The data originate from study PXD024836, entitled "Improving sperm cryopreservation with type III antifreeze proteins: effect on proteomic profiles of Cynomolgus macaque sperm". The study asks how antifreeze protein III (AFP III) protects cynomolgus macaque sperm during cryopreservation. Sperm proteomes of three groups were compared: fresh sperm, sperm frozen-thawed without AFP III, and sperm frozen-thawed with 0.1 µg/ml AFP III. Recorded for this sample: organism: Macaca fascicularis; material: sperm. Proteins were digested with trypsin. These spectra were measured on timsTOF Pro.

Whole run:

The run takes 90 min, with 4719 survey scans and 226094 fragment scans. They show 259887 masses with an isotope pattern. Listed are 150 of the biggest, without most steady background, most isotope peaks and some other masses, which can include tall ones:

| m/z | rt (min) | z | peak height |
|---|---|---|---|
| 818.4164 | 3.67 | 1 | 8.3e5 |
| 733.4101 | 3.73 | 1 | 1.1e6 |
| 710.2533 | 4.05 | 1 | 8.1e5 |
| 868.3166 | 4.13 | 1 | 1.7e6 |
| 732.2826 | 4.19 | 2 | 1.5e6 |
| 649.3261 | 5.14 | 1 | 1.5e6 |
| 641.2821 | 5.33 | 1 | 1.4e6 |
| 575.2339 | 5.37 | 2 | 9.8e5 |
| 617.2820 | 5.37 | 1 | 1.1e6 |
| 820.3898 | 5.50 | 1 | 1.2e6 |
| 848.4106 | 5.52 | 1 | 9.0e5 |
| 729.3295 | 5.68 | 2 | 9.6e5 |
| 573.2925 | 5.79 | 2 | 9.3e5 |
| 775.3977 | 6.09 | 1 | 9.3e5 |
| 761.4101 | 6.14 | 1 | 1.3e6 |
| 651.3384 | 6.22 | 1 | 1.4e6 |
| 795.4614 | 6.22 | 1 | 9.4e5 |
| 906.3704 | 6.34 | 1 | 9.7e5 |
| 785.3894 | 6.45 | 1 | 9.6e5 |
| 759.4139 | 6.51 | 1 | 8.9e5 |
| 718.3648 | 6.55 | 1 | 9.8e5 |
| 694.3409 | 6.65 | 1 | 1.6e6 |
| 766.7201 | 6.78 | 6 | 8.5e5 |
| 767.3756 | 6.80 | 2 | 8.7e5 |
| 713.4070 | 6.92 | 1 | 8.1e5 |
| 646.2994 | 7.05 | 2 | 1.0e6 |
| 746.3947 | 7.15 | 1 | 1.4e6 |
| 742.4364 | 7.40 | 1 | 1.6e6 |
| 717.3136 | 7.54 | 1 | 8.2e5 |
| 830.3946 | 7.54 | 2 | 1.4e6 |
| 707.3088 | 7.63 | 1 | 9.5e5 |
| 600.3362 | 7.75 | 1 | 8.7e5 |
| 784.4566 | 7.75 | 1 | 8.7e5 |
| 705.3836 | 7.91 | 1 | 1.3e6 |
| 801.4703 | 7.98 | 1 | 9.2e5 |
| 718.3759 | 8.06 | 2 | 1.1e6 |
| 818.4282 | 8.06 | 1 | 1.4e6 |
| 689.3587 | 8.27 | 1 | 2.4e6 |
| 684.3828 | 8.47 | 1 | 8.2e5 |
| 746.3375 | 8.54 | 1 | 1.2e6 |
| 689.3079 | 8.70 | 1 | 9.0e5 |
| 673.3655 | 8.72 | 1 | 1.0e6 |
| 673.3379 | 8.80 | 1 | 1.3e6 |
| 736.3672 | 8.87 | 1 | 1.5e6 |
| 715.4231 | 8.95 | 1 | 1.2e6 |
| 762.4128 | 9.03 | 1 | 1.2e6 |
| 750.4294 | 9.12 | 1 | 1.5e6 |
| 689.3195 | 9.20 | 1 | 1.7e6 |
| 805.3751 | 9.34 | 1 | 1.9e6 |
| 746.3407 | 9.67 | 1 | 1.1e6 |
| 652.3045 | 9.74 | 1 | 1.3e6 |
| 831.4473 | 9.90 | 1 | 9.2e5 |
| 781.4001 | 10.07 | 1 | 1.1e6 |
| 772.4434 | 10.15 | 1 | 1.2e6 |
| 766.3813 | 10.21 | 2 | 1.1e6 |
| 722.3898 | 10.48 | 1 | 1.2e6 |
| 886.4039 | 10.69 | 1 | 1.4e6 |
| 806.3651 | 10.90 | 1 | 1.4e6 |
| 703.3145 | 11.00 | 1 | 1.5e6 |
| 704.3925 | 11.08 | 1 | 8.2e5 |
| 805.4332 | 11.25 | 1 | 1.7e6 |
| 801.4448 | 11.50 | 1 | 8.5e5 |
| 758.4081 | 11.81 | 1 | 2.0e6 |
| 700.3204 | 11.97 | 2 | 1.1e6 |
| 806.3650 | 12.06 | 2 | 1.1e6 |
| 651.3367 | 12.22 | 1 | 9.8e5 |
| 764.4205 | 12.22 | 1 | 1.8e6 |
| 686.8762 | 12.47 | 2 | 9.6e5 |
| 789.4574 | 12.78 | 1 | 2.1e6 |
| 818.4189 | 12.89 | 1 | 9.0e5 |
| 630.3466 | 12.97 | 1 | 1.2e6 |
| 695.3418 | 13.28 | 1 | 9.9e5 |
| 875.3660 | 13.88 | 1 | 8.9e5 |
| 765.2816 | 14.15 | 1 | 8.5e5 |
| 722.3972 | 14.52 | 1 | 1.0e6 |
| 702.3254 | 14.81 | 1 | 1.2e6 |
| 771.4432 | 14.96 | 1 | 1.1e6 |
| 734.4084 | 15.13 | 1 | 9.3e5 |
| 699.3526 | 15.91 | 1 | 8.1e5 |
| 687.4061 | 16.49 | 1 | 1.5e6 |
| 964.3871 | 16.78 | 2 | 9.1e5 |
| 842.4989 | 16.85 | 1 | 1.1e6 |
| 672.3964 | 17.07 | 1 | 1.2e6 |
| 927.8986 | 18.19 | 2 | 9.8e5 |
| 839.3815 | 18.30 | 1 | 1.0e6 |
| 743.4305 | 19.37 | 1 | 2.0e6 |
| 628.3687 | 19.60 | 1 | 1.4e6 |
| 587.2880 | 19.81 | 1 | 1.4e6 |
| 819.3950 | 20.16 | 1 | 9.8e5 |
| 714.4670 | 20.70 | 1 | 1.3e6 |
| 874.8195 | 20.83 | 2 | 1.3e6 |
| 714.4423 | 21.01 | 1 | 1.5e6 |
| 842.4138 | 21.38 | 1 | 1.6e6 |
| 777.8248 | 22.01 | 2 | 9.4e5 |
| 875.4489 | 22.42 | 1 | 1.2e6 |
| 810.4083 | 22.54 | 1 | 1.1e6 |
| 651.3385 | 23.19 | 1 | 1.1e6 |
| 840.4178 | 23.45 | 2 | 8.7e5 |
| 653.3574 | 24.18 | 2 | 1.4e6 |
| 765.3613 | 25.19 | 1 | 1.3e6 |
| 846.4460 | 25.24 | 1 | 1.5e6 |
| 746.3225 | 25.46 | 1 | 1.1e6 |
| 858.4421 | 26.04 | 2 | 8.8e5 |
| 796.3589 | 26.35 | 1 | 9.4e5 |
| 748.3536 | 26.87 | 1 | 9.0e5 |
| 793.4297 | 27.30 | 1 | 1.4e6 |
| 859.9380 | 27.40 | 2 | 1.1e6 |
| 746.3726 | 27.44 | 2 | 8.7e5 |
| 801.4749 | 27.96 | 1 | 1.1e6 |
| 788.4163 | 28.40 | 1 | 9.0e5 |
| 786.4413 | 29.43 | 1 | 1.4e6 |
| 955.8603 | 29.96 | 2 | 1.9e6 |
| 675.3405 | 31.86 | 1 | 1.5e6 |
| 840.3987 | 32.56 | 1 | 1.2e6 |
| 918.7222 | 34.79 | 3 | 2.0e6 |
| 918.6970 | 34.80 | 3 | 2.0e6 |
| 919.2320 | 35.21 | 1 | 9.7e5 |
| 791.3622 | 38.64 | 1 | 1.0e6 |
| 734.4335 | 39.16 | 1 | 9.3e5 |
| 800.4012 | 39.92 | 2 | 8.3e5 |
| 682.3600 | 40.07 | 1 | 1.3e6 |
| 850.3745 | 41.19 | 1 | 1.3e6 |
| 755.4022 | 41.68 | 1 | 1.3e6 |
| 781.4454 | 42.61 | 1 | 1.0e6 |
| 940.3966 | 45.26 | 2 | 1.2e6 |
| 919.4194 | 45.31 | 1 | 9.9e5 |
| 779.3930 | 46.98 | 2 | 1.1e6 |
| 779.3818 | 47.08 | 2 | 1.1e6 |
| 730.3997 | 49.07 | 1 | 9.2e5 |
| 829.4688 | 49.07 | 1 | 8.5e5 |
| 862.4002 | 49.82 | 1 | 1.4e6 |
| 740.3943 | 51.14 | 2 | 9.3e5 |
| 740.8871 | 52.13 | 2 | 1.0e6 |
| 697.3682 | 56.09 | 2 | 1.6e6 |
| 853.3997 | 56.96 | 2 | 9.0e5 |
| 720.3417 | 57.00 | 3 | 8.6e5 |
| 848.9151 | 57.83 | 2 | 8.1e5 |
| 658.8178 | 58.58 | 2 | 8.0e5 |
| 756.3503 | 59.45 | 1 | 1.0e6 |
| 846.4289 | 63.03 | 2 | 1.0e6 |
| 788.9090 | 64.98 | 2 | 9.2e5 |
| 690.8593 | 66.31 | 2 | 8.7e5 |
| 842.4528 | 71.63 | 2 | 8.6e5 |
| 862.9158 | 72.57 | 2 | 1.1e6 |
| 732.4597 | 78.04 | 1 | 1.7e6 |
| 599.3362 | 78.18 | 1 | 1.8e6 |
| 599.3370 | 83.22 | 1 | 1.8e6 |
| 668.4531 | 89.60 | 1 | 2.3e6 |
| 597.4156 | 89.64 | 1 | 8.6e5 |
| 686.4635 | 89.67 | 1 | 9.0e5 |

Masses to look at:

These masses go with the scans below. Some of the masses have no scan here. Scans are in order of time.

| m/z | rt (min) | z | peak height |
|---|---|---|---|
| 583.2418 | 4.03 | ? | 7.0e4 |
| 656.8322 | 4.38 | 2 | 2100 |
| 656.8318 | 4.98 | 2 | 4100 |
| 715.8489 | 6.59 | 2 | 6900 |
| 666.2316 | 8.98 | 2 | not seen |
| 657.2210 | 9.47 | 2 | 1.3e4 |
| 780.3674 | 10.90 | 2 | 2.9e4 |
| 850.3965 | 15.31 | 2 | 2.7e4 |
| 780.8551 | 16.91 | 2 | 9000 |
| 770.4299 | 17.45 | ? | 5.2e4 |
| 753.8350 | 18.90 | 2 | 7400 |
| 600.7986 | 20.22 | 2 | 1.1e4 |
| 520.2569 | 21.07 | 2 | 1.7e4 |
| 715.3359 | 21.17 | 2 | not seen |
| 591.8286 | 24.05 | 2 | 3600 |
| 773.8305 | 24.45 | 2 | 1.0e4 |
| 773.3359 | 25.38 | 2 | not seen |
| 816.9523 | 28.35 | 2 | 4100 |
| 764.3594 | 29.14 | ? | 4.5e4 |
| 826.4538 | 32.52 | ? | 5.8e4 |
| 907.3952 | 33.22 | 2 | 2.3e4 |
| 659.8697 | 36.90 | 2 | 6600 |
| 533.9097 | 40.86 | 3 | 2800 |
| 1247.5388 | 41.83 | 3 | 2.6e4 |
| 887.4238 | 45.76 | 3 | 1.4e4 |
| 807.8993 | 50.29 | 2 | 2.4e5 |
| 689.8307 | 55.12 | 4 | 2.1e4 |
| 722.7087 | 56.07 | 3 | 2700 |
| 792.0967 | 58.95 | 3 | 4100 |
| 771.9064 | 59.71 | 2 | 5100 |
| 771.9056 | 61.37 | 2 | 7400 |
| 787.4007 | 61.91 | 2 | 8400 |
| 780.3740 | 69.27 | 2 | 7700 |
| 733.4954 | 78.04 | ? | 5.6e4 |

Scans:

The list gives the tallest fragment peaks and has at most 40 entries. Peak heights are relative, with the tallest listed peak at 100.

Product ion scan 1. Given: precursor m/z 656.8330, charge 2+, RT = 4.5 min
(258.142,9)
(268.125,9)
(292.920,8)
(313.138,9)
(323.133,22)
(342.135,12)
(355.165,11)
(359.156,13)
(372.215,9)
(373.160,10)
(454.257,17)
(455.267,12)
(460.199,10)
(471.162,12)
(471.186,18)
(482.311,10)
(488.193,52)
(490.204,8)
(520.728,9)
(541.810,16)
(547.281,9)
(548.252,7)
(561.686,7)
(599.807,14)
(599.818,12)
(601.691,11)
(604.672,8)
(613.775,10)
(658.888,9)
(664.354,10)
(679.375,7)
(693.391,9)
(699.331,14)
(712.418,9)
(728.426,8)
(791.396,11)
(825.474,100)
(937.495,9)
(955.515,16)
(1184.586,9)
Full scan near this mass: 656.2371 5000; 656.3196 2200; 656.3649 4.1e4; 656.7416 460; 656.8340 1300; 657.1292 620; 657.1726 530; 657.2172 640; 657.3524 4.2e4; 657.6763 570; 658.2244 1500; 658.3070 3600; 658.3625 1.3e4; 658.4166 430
Likeliest peptide: DDKEPLDKPQK (90%)
Annotation:
ion	m/z
y_2-NH3	258.142
b_3-NH3	342.135
b_3	359.156
y_3	372.215
a_4	460.199
b_4-NH3	471.162
b_4	488.193
y_9^2+	541.810
PLDKPQ internal	679.375
y_6	728.426
y_7	825.474
y_8-NH3	937.495

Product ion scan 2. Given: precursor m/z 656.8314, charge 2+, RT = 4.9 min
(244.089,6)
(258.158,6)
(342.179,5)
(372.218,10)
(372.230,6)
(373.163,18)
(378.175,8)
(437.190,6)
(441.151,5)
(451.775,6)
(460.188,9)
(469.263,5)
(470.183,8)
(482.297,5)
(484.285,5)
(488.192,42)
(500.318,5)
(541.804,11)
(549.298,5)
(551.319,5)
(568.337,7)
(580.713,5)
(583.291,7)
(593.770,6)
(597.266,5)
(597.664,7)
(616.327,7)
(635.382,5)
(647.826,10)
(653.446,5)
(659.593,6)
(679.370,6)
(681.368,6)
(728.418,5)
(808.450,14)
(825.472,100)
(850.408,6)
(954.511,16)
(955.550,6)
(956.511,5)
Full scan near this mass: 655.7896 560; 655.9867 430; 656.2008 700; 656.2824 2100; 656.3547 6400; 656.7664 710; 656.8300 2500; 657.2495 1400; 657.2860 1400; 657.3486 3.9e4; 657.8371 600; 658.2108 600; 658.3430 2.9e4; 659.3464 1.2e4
Same precursor as scan 1 and at about the same time. Shared peaks include that scan's b_4, y_3, y_6, y_7 and y_9^2+.
Likeliest peptide: DDKEPLDKPQK (99%)
Annotation:
ion	m/z
y_3	372.218
b_4-H2O	470.183
b_4	488.192
y_4	500.318
y_9^2+	541.804
precursor-H2O^2+	647.826
PLDKPQ internal	679.370
y_6	728.418
y_7-NH3	808.450
y_7	825.472
y_8	954.511

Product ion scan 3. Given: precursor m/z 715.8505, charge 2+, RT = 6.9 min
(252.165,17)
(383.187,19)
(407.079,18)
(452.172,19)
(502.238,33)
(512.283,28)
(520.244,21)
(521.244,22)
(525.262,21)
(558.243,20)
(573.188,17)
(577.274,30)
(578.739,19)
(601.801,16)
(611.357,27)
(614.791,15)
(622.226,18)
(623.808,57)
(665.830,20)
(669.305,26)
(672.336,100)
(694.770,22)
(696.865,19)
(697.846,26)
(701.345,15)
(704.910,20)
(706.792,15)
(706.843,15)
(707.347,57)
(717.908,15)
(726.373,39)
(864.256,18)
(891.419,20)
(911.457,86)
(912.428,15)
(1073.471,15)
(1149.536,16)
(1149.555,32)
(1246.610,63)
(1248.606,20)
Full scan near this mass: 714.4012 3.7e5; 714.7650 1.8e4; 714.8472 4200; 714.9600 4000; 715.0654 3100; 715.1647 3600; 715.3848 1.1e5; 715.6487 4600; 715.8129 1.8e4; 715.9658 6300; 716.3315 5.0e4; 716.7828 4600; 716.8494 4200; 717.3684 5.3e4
Likeliest peptide: SPPTHGQDVHVTR (99%)
Annotation:
ion	m/z
b_4	383.187
b_5-H2O	502.238
y_4	512.283
b_5	520.244
y_5	611.357
y_11^2+	623.808
y_12^2+	672.336
precursor-H2O^2+	706.843
y_6	726.373
y_8	911.457
y_10	1149.555
y_11	1246.610

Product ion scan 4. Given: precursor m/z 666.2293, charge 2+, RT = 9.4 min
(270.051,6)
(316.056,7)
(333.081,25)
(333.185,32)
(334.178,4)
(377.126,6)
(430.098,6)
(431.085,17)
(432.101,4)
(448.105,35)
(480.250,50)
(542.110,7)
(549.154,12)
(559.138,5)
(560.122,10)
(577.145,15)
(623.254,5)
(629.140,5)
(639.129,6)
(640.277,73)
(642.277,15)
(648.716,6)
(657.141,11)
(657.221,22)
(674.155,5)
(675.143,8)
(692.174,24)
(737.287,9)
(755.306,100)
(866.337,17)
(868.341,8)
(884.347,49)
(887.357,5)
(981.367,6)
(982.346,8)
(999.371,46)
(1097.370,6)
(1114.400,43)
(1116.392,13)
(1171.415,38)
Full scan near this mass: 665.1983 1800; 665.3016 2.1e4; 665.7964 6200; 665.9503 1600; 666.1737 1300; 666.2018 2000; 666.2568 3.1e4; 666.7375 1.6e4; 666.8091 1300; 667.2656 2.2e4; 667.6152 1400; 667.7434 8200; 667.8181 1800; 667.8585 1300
Likeliest peptide: C(+57.02)GDDEDC(+57.02)FTGR (99%)
Annotation:
ion	m/z
b_3	333.081
y_3	333.185
b_4-H2O	430.098
b_4	448.105
y_4	480.250
a_5	549.154
b_5-H2O	559.138
b_5	577.145
y_5-NH3	623.254
y_5	640.277
precursor-H2O^2+	657.221
b_6-H2O	674.155
b_6	692.174
y_6-H2O	737.287
y_6	755.306
y_7-H2O	866.337
y_7	884.347
y_8-H2O	981.367
y_8-NH3	982.346
y_8	999.371
y_9-NH3	1097.370
y_9	1114.400
y_10	1171.415

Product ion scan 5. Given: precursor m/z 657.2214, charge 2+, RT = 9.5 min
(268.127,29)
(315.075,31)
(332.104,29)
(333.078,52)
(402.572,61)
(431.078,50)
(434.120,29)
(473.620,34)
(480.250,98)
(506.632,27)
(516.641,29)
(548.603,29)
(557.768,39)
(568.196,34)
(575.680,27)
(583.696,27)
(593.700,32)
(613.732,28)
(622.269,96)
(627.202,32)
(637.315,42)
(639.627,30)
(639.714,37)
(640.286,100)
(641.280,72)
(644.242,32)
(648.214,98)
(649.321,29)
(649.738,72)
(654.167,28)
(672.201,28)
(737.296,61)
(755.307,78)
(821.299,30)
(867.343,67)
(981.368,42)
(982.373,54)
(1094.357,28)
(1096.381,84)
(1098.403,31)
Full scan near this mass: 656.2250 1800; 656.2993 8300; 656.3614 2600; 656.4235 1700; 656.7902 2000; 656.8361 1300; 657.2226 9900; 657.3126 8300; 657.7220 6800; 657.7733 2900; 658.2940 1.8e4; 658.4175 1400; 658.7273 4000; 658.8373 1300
Likeliest peptide: C(+57.02)GDDE(-18.01)DC(+57.02)FTGR (30%); C(+57.02)GDDED(-18.01)C(+57.02)FTGR (30%); C(+57.02)GDD(-18.01)EDC(+57.02)FTGR (25%); C(+57.02)GDDEDC(+57.02)FT(-18.01)GR (5%)
Annotation for the first candidate:
ion	m/z
b_3-H2O	315.075
b_3	333.078
y_4	480.250
y_10-H2O^2+	568.196
y_5-H2O	622.269
y_5	640.286
precursor-H2O^2+	648.214
y_6-H2O	737.296
y_6	755.307
y_8	981.368
y_9	1096.381

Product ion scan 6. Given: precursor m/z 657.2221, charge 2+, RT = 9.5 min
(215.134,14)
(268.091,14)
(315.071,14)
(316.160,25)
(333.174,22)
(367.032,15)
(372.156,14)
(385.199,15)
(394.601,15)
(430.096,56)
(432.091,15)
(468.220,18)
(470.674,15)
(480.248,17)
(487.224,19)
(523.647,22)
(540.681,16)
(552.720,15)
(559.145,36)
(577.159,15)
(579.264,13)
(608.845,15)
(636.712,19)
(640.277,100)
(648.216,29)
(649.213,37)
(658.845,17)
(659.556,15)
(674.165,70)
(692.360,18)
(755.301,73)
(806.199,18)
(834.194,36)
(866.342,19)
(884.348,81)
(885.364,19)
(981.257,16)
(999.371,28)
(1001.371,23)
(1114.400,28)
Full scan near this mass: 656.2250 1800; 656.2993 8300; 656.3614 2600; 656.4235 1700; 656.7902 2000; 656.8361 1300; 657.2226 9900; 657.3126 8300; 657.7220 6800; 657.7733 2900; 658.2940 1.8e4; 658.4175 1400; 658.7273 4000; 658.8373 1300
Relative to scan 4, this peptide measures about 18.01 Da lighter. The peaks in common include that scan's y_4, y_5, y_6, y_7 and y_8. Shifted by that mass: scan 4's b_3 to 315.071, b_4 to 430.096, b_5 to 559.145, b_6 to 674.165.
Likeliest peptide: C(+57.02)GD(-18.01)DEDC(+57.02)FTGR (80%)
Annotation:
ion	m/z
b_3	315.071
y_3-NH3	316.160
b_4	430.096
y_4	480.248
b_5	559.145
y_5	640.277
precursor-H2O^2+	648.216
b_6	674.165
y_6	755.301
a_7	806.199
b_7	834.194
y_7-H2O	866.342
y_7	884.348
b_8	981.257
y_8	999.371

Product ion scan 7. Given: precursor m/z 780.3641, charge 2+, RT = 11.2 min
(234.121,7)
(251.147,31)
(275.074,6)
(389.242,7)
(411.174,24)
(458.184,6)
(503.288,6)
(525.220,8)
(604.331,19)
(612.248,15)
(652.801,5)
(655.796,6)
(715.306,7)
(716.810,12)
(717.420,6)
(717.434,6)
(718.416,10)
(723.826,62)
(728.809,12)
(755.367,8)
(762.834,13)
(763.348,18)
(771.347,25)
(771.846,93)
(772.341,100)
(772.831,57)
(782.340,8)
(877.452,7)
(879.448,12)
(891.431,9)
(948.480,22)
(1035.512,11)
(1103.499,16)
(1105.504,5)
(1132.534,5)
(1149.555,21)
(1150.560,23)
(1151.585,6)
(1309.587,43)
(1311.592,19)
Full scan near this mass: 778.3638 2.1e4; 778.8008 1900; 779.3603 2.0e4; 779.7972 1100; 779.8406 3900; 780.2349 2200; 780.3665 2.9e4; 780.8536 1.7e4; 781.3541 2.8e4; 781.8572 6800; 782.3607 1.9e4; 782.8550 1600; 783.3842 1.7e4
Likeliest peptide: LHC(+57.02)NSAC(+57.02)LTNTIR (99%)
Annotation:
ion	m/z
b_2	251.147
y_3	389.242
b_3	411.174
y_4	503.288
b_4	525.220
y_5	604.331
b_5	612.248
y_12-NH3^2+	715.306
y_6	717.420
y_12^2+	723.826
precursor-NH3^2+	771.846
precursor-NH3^2+ isotope	772.341
y_7	877.452
y_8	948.480
y_9	1035.512
y_10-NH3	1132.534
y_10	1149.555
y_10 isotope	1150.560
y_11	1309.587

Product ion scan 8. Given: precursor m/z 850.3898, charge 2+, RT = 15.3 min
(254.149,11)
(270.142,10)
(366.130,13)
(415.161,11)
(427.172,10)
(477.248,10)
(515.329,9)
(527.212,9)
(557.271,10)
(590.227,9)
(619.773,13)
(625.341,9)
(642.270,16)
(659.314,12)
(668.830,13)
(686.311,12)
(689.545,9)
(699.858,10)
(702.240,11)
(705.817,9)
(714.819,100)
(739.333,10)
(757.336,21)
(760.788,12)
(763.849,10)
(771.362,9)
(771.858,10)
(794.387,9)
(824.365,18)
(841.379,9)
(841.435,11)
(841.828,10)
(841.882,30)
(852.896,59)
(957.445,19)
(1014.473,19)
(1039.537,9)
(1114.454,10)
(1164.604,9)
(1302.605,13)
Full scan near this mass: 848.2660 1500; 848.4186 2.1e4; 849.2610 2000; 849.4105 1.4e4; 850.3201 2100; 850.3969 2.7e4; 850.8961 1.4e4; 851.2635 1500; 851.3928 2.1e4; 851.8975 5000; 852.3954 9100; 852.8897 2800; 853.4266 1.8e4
Likeliest peptide: ASLPMGEGSISHEEQK (90%)
Annotation:
ion	m/z
b_3-H2O	254.149
PMGE internal	415.161
b_6	557.271
b_7	686.311
y_13-H2O^2+	705.817
y_13^2+	714.819
y_6-H2O	739.333
y_6	757.336
y_14^2+	771.362
y_14^2+ isotope	771.858
precursor-H2O^2+	841.379
precursor-NH3^2+	841.882
y_8	957.445
y_9	1014.473

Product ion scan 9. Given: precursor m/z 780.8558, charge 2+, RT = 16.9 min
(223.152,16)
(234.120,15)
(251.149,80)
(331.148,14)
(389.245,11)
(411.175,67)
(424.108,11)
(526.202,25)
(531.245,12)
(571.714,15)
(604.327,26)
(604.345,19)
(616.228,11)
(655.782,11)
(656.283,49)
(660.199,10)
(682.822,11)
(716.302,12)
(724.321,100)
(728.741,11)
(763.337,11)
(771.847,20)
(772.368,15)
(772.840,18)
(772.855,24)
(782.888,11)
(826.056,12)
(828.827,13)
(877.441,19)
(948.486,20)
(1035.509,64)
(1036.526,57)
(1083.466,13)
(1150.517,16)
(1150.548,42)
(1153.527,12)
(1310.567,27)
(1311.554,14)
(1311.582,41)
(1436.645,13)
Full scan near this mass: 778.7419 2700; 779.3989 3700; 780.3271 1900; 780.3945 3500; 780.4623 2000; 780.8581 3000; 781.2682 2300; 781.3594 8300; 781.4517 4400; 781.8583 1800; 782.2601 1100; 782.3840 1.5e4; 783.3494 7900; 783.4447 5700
Against scan 7, the neutral mass is about 0.98 Da heavier. Shared peaks include scan 7's b_2, b_3, y_3, y_5, y_7, y_8 and y_9. Shifted by that mass, divided by the ion's charge: that scan's b_4 to 526.202, y_10 to 1150.548, y_11 to 1310.567, y_12^2+ to 724.321.
Likeliest peptide: LHC(+57.02)N(+0.98)SAC(+57.02)LTNTIR (99%)
Annotation:
ion	m/z
a_2	223.152
b_2	251.149
y_3	389.245
b_3	411.175
b_4	526.202
y_5	604.345
y_11^2+	655.782
y_12^2+	724.321
precursor-H2O^2+	771.847
precursor-NH3^2+	772.368
y_7	877.441
y_8	948.486
y_9	1035.509
y_10	1150.548
y_11	1310.567

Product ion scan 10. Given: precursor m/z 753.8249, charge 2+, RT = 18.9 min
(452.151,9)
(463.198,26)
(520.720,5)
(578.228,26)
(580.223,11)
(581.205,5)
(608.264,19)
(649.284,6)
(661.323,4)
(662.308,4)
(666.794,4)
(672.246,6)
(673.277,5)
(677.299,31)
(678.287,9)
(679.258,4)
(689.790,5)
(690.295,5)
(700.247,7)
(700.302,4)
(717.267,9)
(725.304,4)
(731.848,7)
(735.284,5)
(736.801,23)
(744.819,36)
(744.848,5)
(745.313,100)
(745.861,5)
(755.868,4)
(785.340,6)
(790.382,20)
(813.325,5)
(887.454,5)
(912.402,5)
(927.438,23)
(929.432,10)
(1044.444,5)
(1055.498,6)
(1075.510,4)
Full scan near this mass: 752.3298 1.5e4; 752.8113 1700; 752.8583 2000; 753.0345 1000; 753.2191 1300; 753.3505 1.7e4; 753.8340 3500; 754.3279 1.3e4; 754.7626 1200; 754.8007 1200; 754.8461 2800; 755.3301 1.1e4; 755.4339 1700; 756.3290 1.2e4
Likeliest peptide: QYC(+57.02)QHLVDQC(+57.02)R (99%)
Annotation:
ion	m/z
b_3	452.151
y_3	463.198
y_4	578.228
b_4	580.223
y_9^2+	608.264
y_5	677.299
y_10^2+	689.790
y_10^2+ isotope	690.295
b_5-NH3	700.247
b_5	717.267
precursor-H2O^2+	744.819
precursor-NH3^2+	745.313
y_6	790.382
b_6-NH3	813.325
b_7-NH3	912.402
y_7	927.438
b_7	929.432
b_8	1044.444
y_8	1055.498

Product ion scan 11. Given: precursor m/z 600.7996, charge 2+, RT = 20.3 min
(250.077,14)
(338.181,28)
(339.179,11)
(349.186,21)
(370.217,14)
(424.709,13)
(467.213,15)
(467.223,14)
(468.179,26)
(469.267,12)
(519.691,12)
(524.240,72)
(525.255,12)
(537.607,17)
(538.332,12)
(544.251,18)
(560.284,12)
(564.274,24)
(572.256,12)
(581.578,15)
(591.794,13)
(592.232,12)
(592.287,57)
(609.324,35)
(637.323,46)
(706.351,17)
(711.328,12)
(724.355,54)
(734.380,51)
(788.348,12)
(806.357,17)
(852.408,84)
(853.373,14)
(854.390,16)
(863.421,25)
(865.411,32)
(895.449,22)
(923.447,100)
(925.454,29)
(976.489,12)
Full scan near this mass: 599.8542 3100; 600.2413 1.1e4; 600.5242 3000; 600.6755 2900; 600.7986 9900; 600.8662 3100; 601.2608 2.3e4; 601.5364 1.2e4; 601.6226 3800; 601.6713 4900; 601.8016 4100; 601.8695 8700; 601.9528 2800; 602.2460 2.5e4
Likeliest peptide: no confident match

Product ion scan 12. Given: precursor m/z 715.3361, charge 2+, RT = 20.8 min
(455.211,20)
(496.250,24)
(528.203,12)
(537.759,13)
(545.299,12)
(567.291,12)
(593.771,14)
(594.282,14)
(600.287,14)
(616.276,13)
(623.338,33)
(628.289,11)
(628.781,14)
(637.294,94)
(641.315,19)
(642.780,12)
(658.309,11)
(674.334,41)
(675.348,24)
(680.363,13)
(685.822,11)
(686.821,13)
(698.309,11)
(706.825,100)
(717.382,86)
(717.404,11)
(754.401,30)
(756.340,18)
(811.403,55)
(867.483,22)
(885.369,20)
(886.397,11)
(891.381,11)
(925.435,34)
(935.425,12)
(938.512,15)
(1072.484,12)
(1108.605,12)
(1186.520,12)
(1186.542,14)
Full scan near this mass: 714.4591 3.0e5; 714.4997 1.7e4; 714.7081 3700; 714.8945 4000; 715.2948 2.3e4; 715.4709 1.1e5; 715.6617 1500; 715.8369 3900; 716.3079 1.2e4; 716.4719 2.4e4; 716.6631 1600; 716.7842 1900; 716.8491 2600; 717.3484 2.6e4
Likeliest peptide: GVSNFNHEQLER (99%)
Annotation:
ion	m/z
y_4	545.299
y_9^2+	593.771
b_11^2+	628.289
y_10-NH3^2+	628.781
y_10^2+	637.294
y_5	674.334
y_11^2+	686.821
precursor-NH3^2+	706.825
b_7	756.340
y_6	811.403
b_8	885.369
y_7	925.435
y_8	1072.484
y_9	1186.542

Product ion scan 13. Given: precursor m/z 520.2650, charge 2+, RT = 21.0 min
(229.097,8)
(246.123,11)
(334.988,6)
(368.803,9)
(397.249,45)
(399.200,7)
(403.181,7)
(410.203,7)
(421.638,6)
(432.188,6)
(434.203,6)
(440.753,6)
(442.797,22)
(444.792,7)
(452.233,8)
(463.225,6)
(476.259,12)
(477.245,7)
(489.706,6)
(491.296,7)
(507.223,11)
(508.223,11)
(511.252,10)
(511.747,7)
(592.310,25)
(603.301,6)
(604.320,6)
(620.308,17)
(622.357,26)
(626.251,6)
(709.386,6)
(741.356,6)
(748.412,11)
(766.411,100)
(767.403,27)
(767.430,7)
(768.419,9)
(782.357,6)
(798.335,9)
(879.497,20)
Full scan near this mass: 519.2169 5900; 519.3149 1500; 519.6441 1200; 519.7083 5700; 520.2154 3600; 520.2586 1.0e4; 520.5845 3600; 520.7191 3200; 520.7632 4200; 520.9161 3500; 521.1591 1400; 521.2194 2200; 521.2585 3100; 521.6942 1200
Likeliest peptide: C(+57.02)LGSPQHLK (98%)
Annotation:
ion	m/z
a_2	246.123
y_3	397.249
precursor-H2O^2+	511.252
precursor-NH3^2+	511.747
y_5	622.357
b_6-NH3	626.251
y_6	709.386
y_7-H2O	748.412
y_7	766.411
y_8	879.497

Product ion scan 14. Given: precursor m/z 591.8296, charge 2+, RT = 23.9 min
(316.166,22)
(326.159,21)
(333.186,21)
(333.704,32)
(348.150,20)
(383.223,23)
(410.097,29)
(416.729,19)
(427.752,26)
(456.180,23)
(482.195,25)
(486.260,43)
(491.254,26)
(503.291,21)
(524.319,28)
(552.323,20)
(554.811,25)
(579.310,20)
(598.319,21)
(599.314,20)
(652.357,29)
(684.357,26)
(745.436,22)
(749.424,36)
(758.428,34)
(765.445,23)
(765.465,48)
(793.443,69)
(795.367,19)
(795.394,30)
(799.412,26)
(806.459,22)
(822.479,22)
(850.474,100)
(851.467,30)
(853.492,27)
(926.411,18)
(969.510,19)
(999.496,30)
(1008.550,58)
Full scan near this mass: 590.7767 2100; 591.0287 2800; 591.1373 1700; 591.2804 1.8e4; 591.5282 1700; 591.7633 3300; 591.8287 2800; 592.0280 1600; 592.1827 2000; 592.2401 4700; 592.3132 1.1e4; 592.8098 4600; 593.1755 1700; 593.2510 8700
Likeliest peptide: TLDRPPIGWK (98%)
Annotation:
ion	m/z
y_2-NH3	316.166
y_2	333.186
b_8-H2O^2+	416.729
b_4	486.260
y_4	503.291
a_7	765.445
b_7	793.443
b_8	850.474
y_7	853.492

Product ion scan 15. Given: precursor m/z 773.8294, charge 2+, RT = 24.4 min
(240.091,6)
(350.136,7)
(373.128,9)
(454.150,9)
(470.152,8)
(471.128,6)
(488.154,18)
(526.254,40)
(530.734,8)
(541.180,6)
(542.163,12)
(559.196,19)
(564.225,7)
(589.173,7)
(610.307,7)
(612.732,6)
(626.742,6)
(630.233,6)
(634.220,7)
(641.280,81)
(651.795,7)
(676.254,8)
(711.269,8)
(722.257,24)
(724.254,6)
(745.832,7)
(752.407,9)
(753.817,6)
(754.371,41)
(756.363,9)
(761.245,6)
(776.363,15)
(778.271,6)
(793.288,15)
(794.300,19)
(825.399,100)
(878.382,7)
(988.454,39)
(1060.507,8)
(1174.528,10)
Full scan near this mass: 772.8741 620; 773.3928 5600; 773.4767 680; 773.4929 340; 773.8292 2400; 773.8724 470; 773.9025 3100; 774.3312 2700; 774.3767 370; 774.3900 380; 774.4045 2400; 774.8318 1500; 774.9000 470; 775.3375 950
Likeliest peptide: DEQDAYAIN(+0.98)SYTR (99%)
Annotation:
ion	m/z
b_3	373.128
b_4-H2O	470.152
b_4-NH3	471.128
b_4	488.154
y_4	526.254
b_5-H2O	541.180
b_5-NH3	542.163
b_5	559.196
y_5	641.280
y_11^2+	651.795
b_6	722.257
y_6	754.371
b_7	793.288
y_7	825.399
y_8	988.454
y_10	1174.528

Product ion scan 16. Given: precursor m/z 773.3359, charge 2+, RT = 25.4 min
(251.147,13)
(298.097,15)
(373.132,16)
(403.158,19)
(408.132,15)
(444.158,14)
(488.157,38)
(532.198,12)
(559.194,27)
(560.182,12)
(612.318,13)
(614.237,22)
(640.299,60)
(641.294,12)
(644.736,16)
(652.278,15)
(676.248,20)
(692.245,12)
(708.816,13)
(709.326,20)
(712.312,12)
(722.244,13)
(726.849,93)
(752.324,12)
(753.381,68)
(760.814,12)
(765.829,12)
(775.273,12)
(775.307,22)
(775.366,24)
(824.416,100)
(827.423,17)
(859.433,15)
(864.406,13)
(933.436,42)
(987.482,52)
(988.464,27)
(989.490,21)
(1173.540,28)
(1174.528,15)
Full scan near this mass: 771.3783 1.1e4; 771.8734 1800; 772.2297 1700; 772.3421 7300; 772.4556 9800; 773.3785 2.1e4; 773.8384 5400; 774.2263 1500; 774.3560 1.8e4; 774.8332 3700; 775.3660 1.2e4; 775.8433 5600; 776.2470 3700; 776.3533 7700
Relative to scan 15, this peptide measures about 0.99 Da lighter. Recurring here: scan 15's b_3, b_4 and b_5. Shifted by that mass: scan 15's y_5 to 640.299, y_6 to 753.381, y_7 to 824.416, y_8 to 987.482, y_10 to 1173.540.
Likeliest peptide: DEQDAYAINSYTR (99%)
Annotation:
ion	m/z
b_3	373.132
b_4	488.157
b_5	559.194
y_5	640.299
y_6	753.381
y_7	824.416
y_8	987.482
y_10	1173.540

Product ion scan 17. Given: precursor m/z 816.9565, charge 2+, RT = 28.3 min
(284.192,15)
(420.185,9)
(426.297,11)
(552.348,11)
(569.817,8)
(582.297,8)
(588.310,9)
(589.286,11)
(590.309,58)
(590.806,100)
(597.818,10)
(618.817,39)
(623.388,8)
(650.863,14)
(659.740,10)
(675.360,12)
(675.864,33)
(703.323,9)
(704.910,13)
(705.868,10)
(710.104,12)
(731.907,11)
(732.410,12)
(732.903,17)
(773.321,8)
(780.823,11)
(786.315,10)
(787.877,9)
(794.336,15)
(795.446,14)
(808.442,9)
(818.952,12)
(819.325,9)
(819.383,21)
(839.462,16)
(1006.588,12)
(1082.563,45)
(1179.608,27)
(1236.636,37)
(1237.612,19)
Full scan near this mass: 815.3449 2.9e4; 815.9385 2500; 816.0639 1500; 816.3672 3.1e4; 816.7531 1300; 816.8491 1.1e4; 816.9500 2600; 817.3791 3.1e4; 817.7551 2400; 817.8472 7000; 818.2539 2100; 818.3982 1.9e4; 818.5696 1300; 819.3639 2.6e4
Likeliest peptide: unidentified

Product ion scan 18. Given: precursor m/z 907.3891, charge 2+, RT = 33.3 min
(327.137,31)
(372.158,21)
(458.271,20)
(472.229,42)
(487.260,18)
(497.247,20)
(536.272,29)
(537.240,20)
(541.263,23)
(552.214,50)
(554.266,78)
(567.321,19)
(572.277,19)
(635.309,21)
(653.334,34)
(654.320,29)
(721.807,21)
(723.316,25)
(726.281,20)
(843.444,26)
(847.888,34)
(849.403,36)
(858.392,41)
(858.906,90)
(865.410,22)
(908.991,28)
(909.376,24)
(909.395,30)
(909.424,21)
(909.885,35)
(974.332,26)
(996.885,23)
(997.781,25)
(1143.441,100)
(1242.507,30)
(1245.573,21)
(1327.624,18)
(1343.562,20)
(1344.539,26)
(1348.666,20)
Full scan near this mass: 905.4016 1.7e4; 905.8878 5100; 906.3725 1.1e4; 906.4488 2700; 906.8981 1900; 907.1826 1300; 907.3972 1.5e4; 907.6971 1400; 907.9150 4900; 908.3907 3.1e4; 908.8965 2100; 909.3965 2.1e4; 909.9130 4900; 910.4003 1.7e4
Likeliest peptide: ANWVTVGIC(+57.02)SSSS(+79.97)THK (35%); ANWVTVGIC(+57.02)SSS(+79.97)STHK (20%); ANWVTVGIC(+57.02)SS(+79.97)SSTHK (15%); ANWVTVGIC(+57.02)S(+79.97)SSSTHK (10%)
Annotation for the first candidate:
ion	m/z
b_3	372.158
y_5-H3PO4	541.263
y_4	552.214
b_5-H2O	554.266
b_5	572.277
b_6-H2O	653.334
b_6-NH3	654.320
y_13^2+	721.807
y_6	726.281
precursor-H3PO4^2+	858.392
y_10	1143.441
y_11	1242.507
y_12-H3PO4	1245.573
y_12	1343.562

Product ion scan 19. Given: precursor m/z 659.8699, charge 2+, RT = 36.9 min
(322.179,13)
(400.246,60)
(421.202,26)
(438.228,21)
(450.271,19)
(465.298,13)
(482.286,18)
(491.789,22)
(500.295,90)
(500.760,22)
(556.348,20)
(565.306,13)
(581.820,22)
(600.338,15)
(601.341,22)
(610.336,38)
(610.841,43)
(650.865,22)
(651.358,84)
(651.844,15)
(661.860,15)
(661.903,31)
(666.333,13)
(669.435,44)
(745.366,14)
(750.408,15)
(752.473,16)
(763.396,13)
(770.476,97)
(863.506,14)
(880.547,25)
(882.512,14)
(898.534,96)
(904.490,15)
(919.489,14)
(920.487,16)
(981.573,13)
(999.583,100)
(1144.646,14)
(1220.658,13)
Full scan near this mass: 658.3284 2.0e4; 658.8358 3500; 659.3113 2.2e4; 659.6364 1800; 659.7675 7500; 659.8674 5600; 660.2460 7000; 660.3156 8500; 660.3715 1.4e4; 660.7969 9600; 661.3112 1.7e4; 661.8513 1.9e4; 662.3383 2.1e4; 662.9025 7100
Likeliest peptide: VGYTQTLRPGVK (99%)
Annotation:
ion	m/z
y_4	400.246
b_4	421.202
y_9^2+	500.295
y_5	556.348
y_10^2+	581.820
y_11^2+	610.336
y_11^2+ isotope	610.841
precursor-H2O^2+	650.865
precursor-NH3^2+	651.358
y_6	669.435
y_7-H2O	752.473
b_7	763.396
y_7	770.476
y_8	898.534
b_8	919.489
b_8 isotope	920.487
y_9-H2O	981.573
y_9	999.583

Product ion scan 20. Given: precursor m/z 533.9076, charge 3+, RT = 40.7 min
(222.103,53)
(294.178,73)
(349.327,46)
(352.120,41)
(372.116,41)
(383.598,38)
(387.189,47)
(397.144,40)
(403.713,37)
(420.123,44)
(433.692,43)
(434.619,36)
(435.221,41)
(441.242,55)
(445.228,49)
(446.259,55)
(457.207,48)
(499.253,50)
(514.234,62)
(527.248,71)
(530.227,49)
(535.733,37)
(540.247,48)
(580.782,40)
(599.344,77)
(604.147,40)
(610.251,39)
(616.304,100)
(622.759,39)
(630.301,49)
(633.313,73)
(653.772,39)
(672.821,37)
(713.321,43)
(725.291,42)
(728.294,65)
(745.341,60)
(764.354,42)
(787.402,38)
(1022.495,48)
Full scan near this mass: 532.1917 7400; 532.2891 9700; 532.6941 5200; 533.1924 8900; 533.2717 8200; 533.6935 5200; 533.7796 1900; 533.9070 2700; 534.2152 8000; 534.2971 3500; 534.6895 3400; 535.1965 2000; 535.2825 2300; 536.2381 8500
Likeliest peptide: none found

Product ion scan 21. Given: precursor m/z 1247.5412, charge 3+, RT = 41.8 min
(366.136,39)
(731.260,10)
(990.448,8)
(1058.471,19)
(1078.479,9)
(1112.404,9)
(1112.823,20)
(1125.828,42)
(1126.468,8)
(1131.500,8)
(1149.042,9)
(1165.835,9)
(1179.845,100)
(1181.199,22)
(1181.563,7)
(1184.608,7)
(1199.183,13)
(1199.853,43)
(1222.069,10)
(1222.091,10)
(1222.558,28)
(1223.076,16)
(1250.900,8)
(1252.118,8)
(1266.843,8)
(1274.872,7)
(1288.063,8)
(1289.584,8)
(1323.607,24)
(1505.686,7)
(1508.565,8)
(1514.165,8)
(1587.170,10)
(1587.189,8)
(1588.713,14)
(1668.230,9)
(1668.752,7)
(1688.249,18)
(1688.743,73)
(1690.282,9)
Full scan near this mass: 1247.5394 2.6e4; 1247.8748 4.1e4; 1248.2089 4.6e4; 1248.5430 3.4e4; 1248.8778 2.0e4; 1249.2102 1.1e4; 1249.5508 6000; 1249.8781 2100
Likeliest peptide: no reliable match

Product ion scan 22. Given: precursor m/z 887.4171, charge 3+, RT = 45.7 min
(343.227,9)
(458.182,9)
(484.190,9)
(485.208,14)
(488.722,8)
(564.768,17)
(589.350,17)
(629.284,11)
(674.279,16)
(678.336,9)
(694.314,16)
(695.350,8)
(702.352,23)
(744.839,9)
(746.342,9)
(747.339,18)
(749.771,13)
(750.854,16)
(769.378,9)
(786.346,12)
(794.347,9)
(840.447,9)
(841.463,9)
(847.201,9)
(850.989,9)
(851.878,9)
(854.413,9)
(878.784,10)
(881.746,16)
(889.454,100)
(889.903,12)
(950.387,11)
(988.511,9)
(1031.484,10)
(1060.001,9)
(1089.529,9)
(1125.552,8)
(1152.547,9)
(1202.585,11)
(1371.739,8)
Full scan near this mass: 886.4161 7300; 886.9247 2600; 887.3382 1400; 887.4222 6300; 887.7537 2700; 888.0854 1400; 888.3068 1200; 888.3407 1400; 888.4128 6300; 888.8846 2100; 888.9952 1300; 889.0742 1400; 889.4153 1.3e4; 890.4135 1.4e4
Likeliest peptide: PC(+57.02)VGAGGYADNDIGAISTTGHGESILK (60%)
Annotation:
ion	m/z
b_5	485.208
y_5	589.350
y_8	840.447
precursor-NH3^3+	881.746
y_20^2+	1031.484
y_21^2+	1060.001
y_24^2+	1152.547

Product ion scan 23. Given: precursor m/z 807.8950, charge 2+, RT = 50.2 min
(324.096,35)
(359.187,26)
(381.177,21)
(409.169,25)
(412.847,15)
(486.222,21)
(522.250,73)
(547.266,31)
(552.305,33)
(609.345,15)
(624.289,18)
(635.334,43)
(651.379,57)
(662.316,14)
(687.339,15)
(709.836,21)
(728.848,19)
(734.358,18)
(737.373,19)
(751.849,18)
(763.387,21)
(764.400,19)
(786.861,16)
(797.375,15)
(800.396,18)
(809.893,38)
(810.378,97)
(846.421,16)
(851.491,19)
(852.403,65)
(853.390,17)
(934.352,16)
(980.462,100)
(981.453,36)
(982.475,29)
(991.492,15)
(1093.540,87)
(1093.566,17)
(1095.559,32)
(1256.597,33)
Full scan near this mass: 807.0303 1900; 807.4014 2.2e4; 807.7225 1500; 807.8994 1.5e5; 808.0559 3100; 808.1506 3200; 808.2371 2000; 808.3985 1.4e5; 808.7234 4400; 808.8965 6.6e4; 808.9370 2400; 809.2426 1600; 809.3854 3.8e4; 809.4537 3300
Likeliest peptide: ISSAYLQDIENAYK (90%)
Annotation:
ion	m/z
b_4	359.187
SSAY internal	409.169
b_5	522.250
y_9^2+	547.266
y_5	624.289
b_6	635.334
y_6	737.373
b_7	763.387
y_7	852.403
y_8	980.462
b_9	991.492
y_9	1093.540
y_10	1256.597

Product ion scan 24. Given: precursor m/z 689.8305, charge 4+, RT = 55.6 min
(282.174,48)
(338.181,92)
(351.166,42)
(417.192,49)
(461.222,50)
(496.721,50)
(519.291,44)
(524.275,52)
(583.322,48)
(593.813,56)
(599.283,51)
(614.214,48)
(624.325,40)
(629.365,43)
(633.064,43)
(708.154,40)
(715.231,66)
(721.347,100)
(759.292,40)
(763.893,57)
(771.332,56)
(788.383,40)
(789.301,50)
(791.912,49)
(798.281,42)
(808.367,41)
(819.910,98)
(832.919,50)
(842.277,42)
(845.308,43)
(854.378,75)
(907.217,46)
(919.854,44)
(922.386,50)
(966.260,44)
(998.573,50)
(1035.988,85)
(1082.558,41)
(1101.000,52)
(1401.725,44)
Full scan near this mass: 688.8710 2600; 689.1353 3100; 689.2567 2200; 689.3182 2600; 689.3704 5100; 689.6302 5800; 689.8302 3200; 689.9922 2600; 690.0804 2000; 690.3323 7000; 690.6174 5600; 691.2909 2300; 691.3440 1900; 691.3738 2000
Likeliest peptide: YSVPLC(+57.02)IDGNPVLLSHHNVMGDYR (60%)
Annotation:
ion	m/z
y_2	338.181
y_12^2+	721.347
y_7	854.378

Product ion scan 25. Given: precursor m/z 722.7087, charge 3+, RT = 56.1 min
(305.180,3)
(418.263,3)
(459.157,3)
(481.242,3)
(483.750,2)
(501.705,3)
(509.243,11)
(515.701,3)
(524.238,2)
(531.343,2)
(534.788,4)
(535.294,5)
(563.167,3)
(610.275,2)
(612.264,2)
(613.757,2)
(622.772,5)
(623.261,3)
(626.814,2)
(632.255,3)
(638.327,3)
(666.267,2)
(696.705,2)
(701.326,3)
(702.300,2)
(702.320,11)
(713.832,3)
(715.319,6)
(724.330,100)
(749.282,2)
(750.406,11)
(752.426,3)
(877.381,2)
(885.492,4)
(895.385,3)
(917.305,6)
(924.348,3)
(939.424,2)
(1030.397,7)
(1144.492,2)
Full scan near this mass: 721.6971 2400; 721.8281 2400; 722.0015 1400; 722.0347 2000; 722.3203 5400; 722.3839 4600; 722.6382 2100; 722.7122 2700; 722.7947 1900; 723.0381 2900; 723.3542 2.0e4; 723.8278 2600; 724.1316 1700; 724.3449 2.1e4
Likeliest peptide: HEVTGLLFSNPQEFVHLAK (60%)
Annotation:
ion	m/z
b_9-H2O^2+	483.750
b_5	524.238
y_9^2+	534.788
y_11-NH3^2+	626.814
b_7	750.406

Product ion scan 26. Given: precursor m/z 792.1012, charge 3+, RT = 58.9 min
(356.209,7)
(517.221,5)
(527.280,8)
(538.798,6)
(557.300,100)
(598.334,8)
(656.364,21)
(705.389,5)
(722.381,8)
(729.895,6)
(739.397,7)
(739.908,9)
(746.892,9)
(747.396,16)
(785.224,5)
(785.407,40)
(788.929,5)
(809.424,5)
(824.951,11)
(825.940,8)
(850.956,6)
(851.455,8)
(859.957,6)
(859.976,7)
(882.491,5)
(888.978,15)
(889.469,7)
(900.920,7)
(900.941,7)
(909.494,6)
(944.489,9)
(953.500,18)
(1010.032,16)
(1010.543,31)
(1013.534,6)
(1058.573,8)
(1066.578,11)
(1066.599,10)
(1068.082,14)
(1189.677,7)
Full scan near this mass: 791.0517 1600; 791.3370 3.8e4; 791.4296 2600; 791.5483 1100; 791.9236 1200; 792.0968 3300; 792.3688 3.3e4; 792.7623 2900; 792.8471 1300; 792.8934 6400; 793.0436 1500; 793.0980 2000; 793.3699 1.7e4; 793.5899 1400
Likeliest peptide: ELLLEQRPPITADLEVPSPTR (99%)
Annotation:
ion	m/z
b_3	356.209
b_9^2+	538.798
y_5	557.300
b_5	598.334
y_6	656.364
b_13-H2O^2+	729.895
y_14^2+	746.892
y_14^2+ isotope	747.396
y_7	785.407
y_15^2+	824.951
b_15-H2O^2+	850.956
b_15-NH3^2+	851.455
b_15^2+	859.976
b_7	882.491
y_16^2+	888.978
b_16^2+	909.494
y_17-H2O^2+	944.489
y_17^2+	953.500
y_18^2+	1010.032
y_18^2+ isotope	1010.543
y_9	1013.534
b_9-H2O	1058.573
y_19^2+	1066.599
b_10	1189.677

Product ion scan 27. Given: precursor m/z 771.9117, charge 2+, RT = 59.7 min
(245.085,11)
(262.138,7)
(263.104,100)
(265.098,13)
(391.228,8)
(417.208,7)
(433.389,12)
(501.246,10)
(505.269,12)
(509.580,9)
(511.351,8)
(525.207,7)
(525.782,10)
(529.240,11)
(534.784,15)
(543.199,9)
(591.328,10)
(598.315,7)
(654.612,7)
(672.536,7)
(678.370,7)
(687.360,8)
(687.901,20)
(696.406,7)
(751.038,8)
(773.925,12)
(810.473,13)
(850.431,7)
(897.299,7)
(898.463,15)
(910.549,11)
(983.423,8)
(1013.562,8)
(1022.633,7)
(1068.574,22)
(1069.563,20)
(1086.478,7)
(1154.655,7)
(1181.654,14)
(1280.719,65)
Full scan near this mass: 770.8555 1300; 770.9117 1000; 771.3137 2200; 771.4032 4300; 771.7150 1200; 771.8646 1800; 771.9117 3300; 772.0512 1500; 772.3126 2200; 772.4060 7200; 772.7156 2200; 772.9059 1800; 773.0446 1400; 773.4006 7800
Likeliest peptide: EEIKPVMALGIVPM(+15.99) (50%); EEIKPVMALGLVPM(+15.99) (10%)
Annotation for the first candidate:
ion	m/z
y_2	263.104
b_10-H2O^2+	525.782
b_10^2+	534.784
b_11^2+	591.328
b_6-H2O	678.370
b_8	898.463
b_10	1068.574
b_11	1181.654
b_12	1280.719

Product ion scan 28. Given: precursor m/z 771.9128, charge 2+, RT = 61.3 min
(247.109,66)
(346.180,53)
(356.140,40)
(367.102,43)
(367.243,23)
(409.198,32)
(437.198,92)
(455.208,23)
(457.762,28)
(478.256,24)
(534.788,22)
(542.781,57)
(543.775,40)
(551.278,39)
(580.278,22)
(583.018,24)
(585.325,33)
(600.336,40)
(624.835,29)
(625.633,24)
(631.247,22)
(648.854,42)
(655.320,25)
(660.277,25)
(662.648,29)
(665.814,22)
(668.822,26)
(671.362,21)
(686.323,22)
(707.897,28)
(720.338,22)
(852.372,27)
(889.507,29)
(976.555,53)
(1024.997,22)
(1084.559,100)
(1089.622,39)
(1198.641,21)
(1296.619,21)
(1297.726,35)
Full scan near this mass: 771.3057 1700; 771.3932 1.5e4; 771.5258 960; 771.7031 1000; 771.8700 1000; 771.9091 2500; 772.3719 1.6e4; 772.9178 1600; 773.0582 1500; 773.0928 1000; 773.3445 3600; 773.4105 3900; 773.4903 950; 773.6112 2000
Likeliest peptide: no confident match

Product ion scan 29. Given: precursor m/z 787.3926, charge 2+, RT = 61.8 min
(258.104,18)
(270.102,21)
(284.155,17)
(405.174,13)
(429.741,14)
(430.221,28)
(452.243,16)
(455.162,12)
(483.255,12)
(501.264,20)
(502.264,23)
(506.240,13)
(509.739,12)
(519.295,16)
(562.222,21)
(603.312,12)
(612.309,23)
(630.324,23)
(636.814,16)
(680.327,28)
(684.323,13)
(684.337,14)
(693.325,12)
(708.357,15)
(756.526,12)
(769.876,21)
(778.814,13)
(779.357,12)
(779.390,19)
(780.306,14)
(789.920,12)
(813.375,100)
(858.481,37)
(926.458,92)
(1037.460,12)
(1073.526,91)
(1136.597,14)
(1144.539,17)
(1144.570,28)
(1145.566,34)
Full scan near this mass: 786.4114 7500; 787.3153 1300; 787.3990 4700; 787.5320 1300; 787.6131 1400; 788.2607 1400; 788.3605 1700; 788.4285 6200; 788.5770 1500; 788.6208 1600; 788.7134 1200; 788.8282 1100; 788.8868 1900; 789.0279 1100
Likeliest peptide: LTSQAFIETMFASK (99%)
Annotation:
ion	m/z
b_3-H2O	284.155
b_4	430.221
y_4	452.243
b_5-H2O	483.255
b_5	501.264
b_6-H2O	630.324
y_11^2+	636.814
y_12^2+	680.327
y_6	684.337
y_7	813.375
y_8	926.458
y_9	1073.526
y_10	1144.570
y_10 isotope	1145.566

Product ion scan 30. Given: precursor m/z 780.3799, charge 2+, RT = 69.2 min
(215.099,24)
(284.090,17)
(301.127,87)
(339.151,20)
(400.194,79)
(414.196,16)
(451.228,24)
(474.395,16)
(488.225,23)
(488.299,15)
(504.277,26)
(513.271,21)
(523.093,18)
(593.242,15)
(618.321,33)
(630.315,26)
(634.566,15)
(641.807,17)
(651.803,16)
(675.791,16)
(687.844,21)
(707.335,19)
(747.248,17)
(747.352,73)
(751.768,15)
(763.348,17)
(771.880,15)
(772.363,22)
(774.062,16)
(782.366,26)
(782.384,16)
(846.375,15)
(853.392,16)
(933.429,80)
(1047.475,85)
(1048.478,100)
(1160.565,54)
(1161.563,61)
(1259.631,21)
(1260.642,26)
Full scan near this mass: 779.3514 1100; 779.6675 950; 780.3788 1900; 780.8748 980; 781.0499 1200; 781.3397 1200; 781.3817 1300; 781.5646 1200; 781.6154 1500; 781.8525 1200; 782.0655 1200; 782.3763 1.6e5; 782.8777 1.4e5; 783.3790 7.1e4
Likeliest peptide: WNVINWENVTER (99%)
Annotation:
ion	m/z
b_2	301.127
b_3	400.194
y_4	504.277
b_4	513.271
y_5	618.321
y_10^2+	630.315
y_6	747.352
precursor-NH3^2+	771.880
y_7	933.429
y_8	1047.475
y_8 isotope	1048.478
y_9	1160.565
y_9 isotope	1161.563
y_10	1259.631
y_10 isotope	1260.642

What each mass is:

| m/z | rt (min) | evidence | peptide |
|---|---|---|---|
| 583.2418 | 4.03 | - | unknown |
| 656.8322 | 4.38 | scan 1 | DDKEPLDKPQK |
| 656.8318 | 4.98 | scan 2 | DDKEPLDKPQK |
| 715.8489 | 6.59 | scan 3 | SPPTHGQDVHVTR |
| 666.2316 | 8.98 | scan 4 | C(+57.02)GDDEDC(+57.02)FTGR |
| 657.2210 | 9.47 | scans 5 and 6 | C(+57.02)GD(-18.01)DEDC(+57.02)FTGR (uncertain) |
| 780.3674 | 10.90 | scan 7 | LHC(+57.02)NSAC(+57.02)LTNTIR |
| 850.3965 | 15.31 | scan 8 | ASLPMGEGSISHEEQK |
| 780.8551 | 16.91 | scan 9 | LHC(+57.02)N(+0.98)SAC(+57.02)LTNTIR |
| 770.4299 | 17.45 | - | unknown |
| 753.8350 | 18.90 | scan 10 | QYC(+57.02)QHLVDQC(+57.02)R |
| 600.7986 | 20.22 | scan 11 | unknown |
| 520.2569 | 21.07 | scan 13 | C(+57.02)LGSPQHLK |
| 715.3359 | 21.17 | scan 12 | GVSNFNHEQLER |
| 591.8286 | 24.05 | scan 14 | TLDRPPIGWK |
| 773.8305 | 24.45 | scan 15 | DEQDAYAIN(+0.98)SYTR |
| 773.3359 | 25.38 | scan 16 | DEQDAYAINSYTR |
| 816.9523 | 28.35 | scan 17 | unknown |
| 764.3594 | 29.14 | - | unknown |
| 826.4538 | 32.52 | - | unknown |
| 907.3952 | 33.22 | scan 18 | ANWVTVGIC(+57.02)SSSS(+79.97)THK (only a guess) |
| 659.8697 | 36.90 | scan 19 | VGYTQTLRPGVK |
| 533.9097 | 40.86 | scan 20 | unknown |
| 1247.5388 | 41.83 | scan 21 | unknown |
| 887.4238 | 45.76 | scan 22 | PC(+57.02)VGAGGYADNDIGAISTTGHGESILK (uncertain) |
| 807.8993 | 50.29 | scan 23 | ISSAYLQDIENAYK |
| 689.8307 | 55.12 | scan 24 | YSVPLC(+57.02)IDGNPVLLSHHNVMGDYR (uncertain) |
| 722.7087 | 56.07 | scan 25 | HEVTGLLFSNPQEFVHLAK (uncertain) |
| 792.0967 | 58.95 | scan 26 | ELLLEQRPPITADLEVPSPTR |
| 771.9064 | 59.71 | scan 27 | EEIKPVMALGIVPM(+15.99) (uncertain) |
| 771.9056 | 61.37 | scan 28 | unknown |
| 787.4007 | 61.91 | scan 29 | LTSQAFIETMFASK |
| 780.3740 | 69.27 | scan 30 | WNVINWENVTER |
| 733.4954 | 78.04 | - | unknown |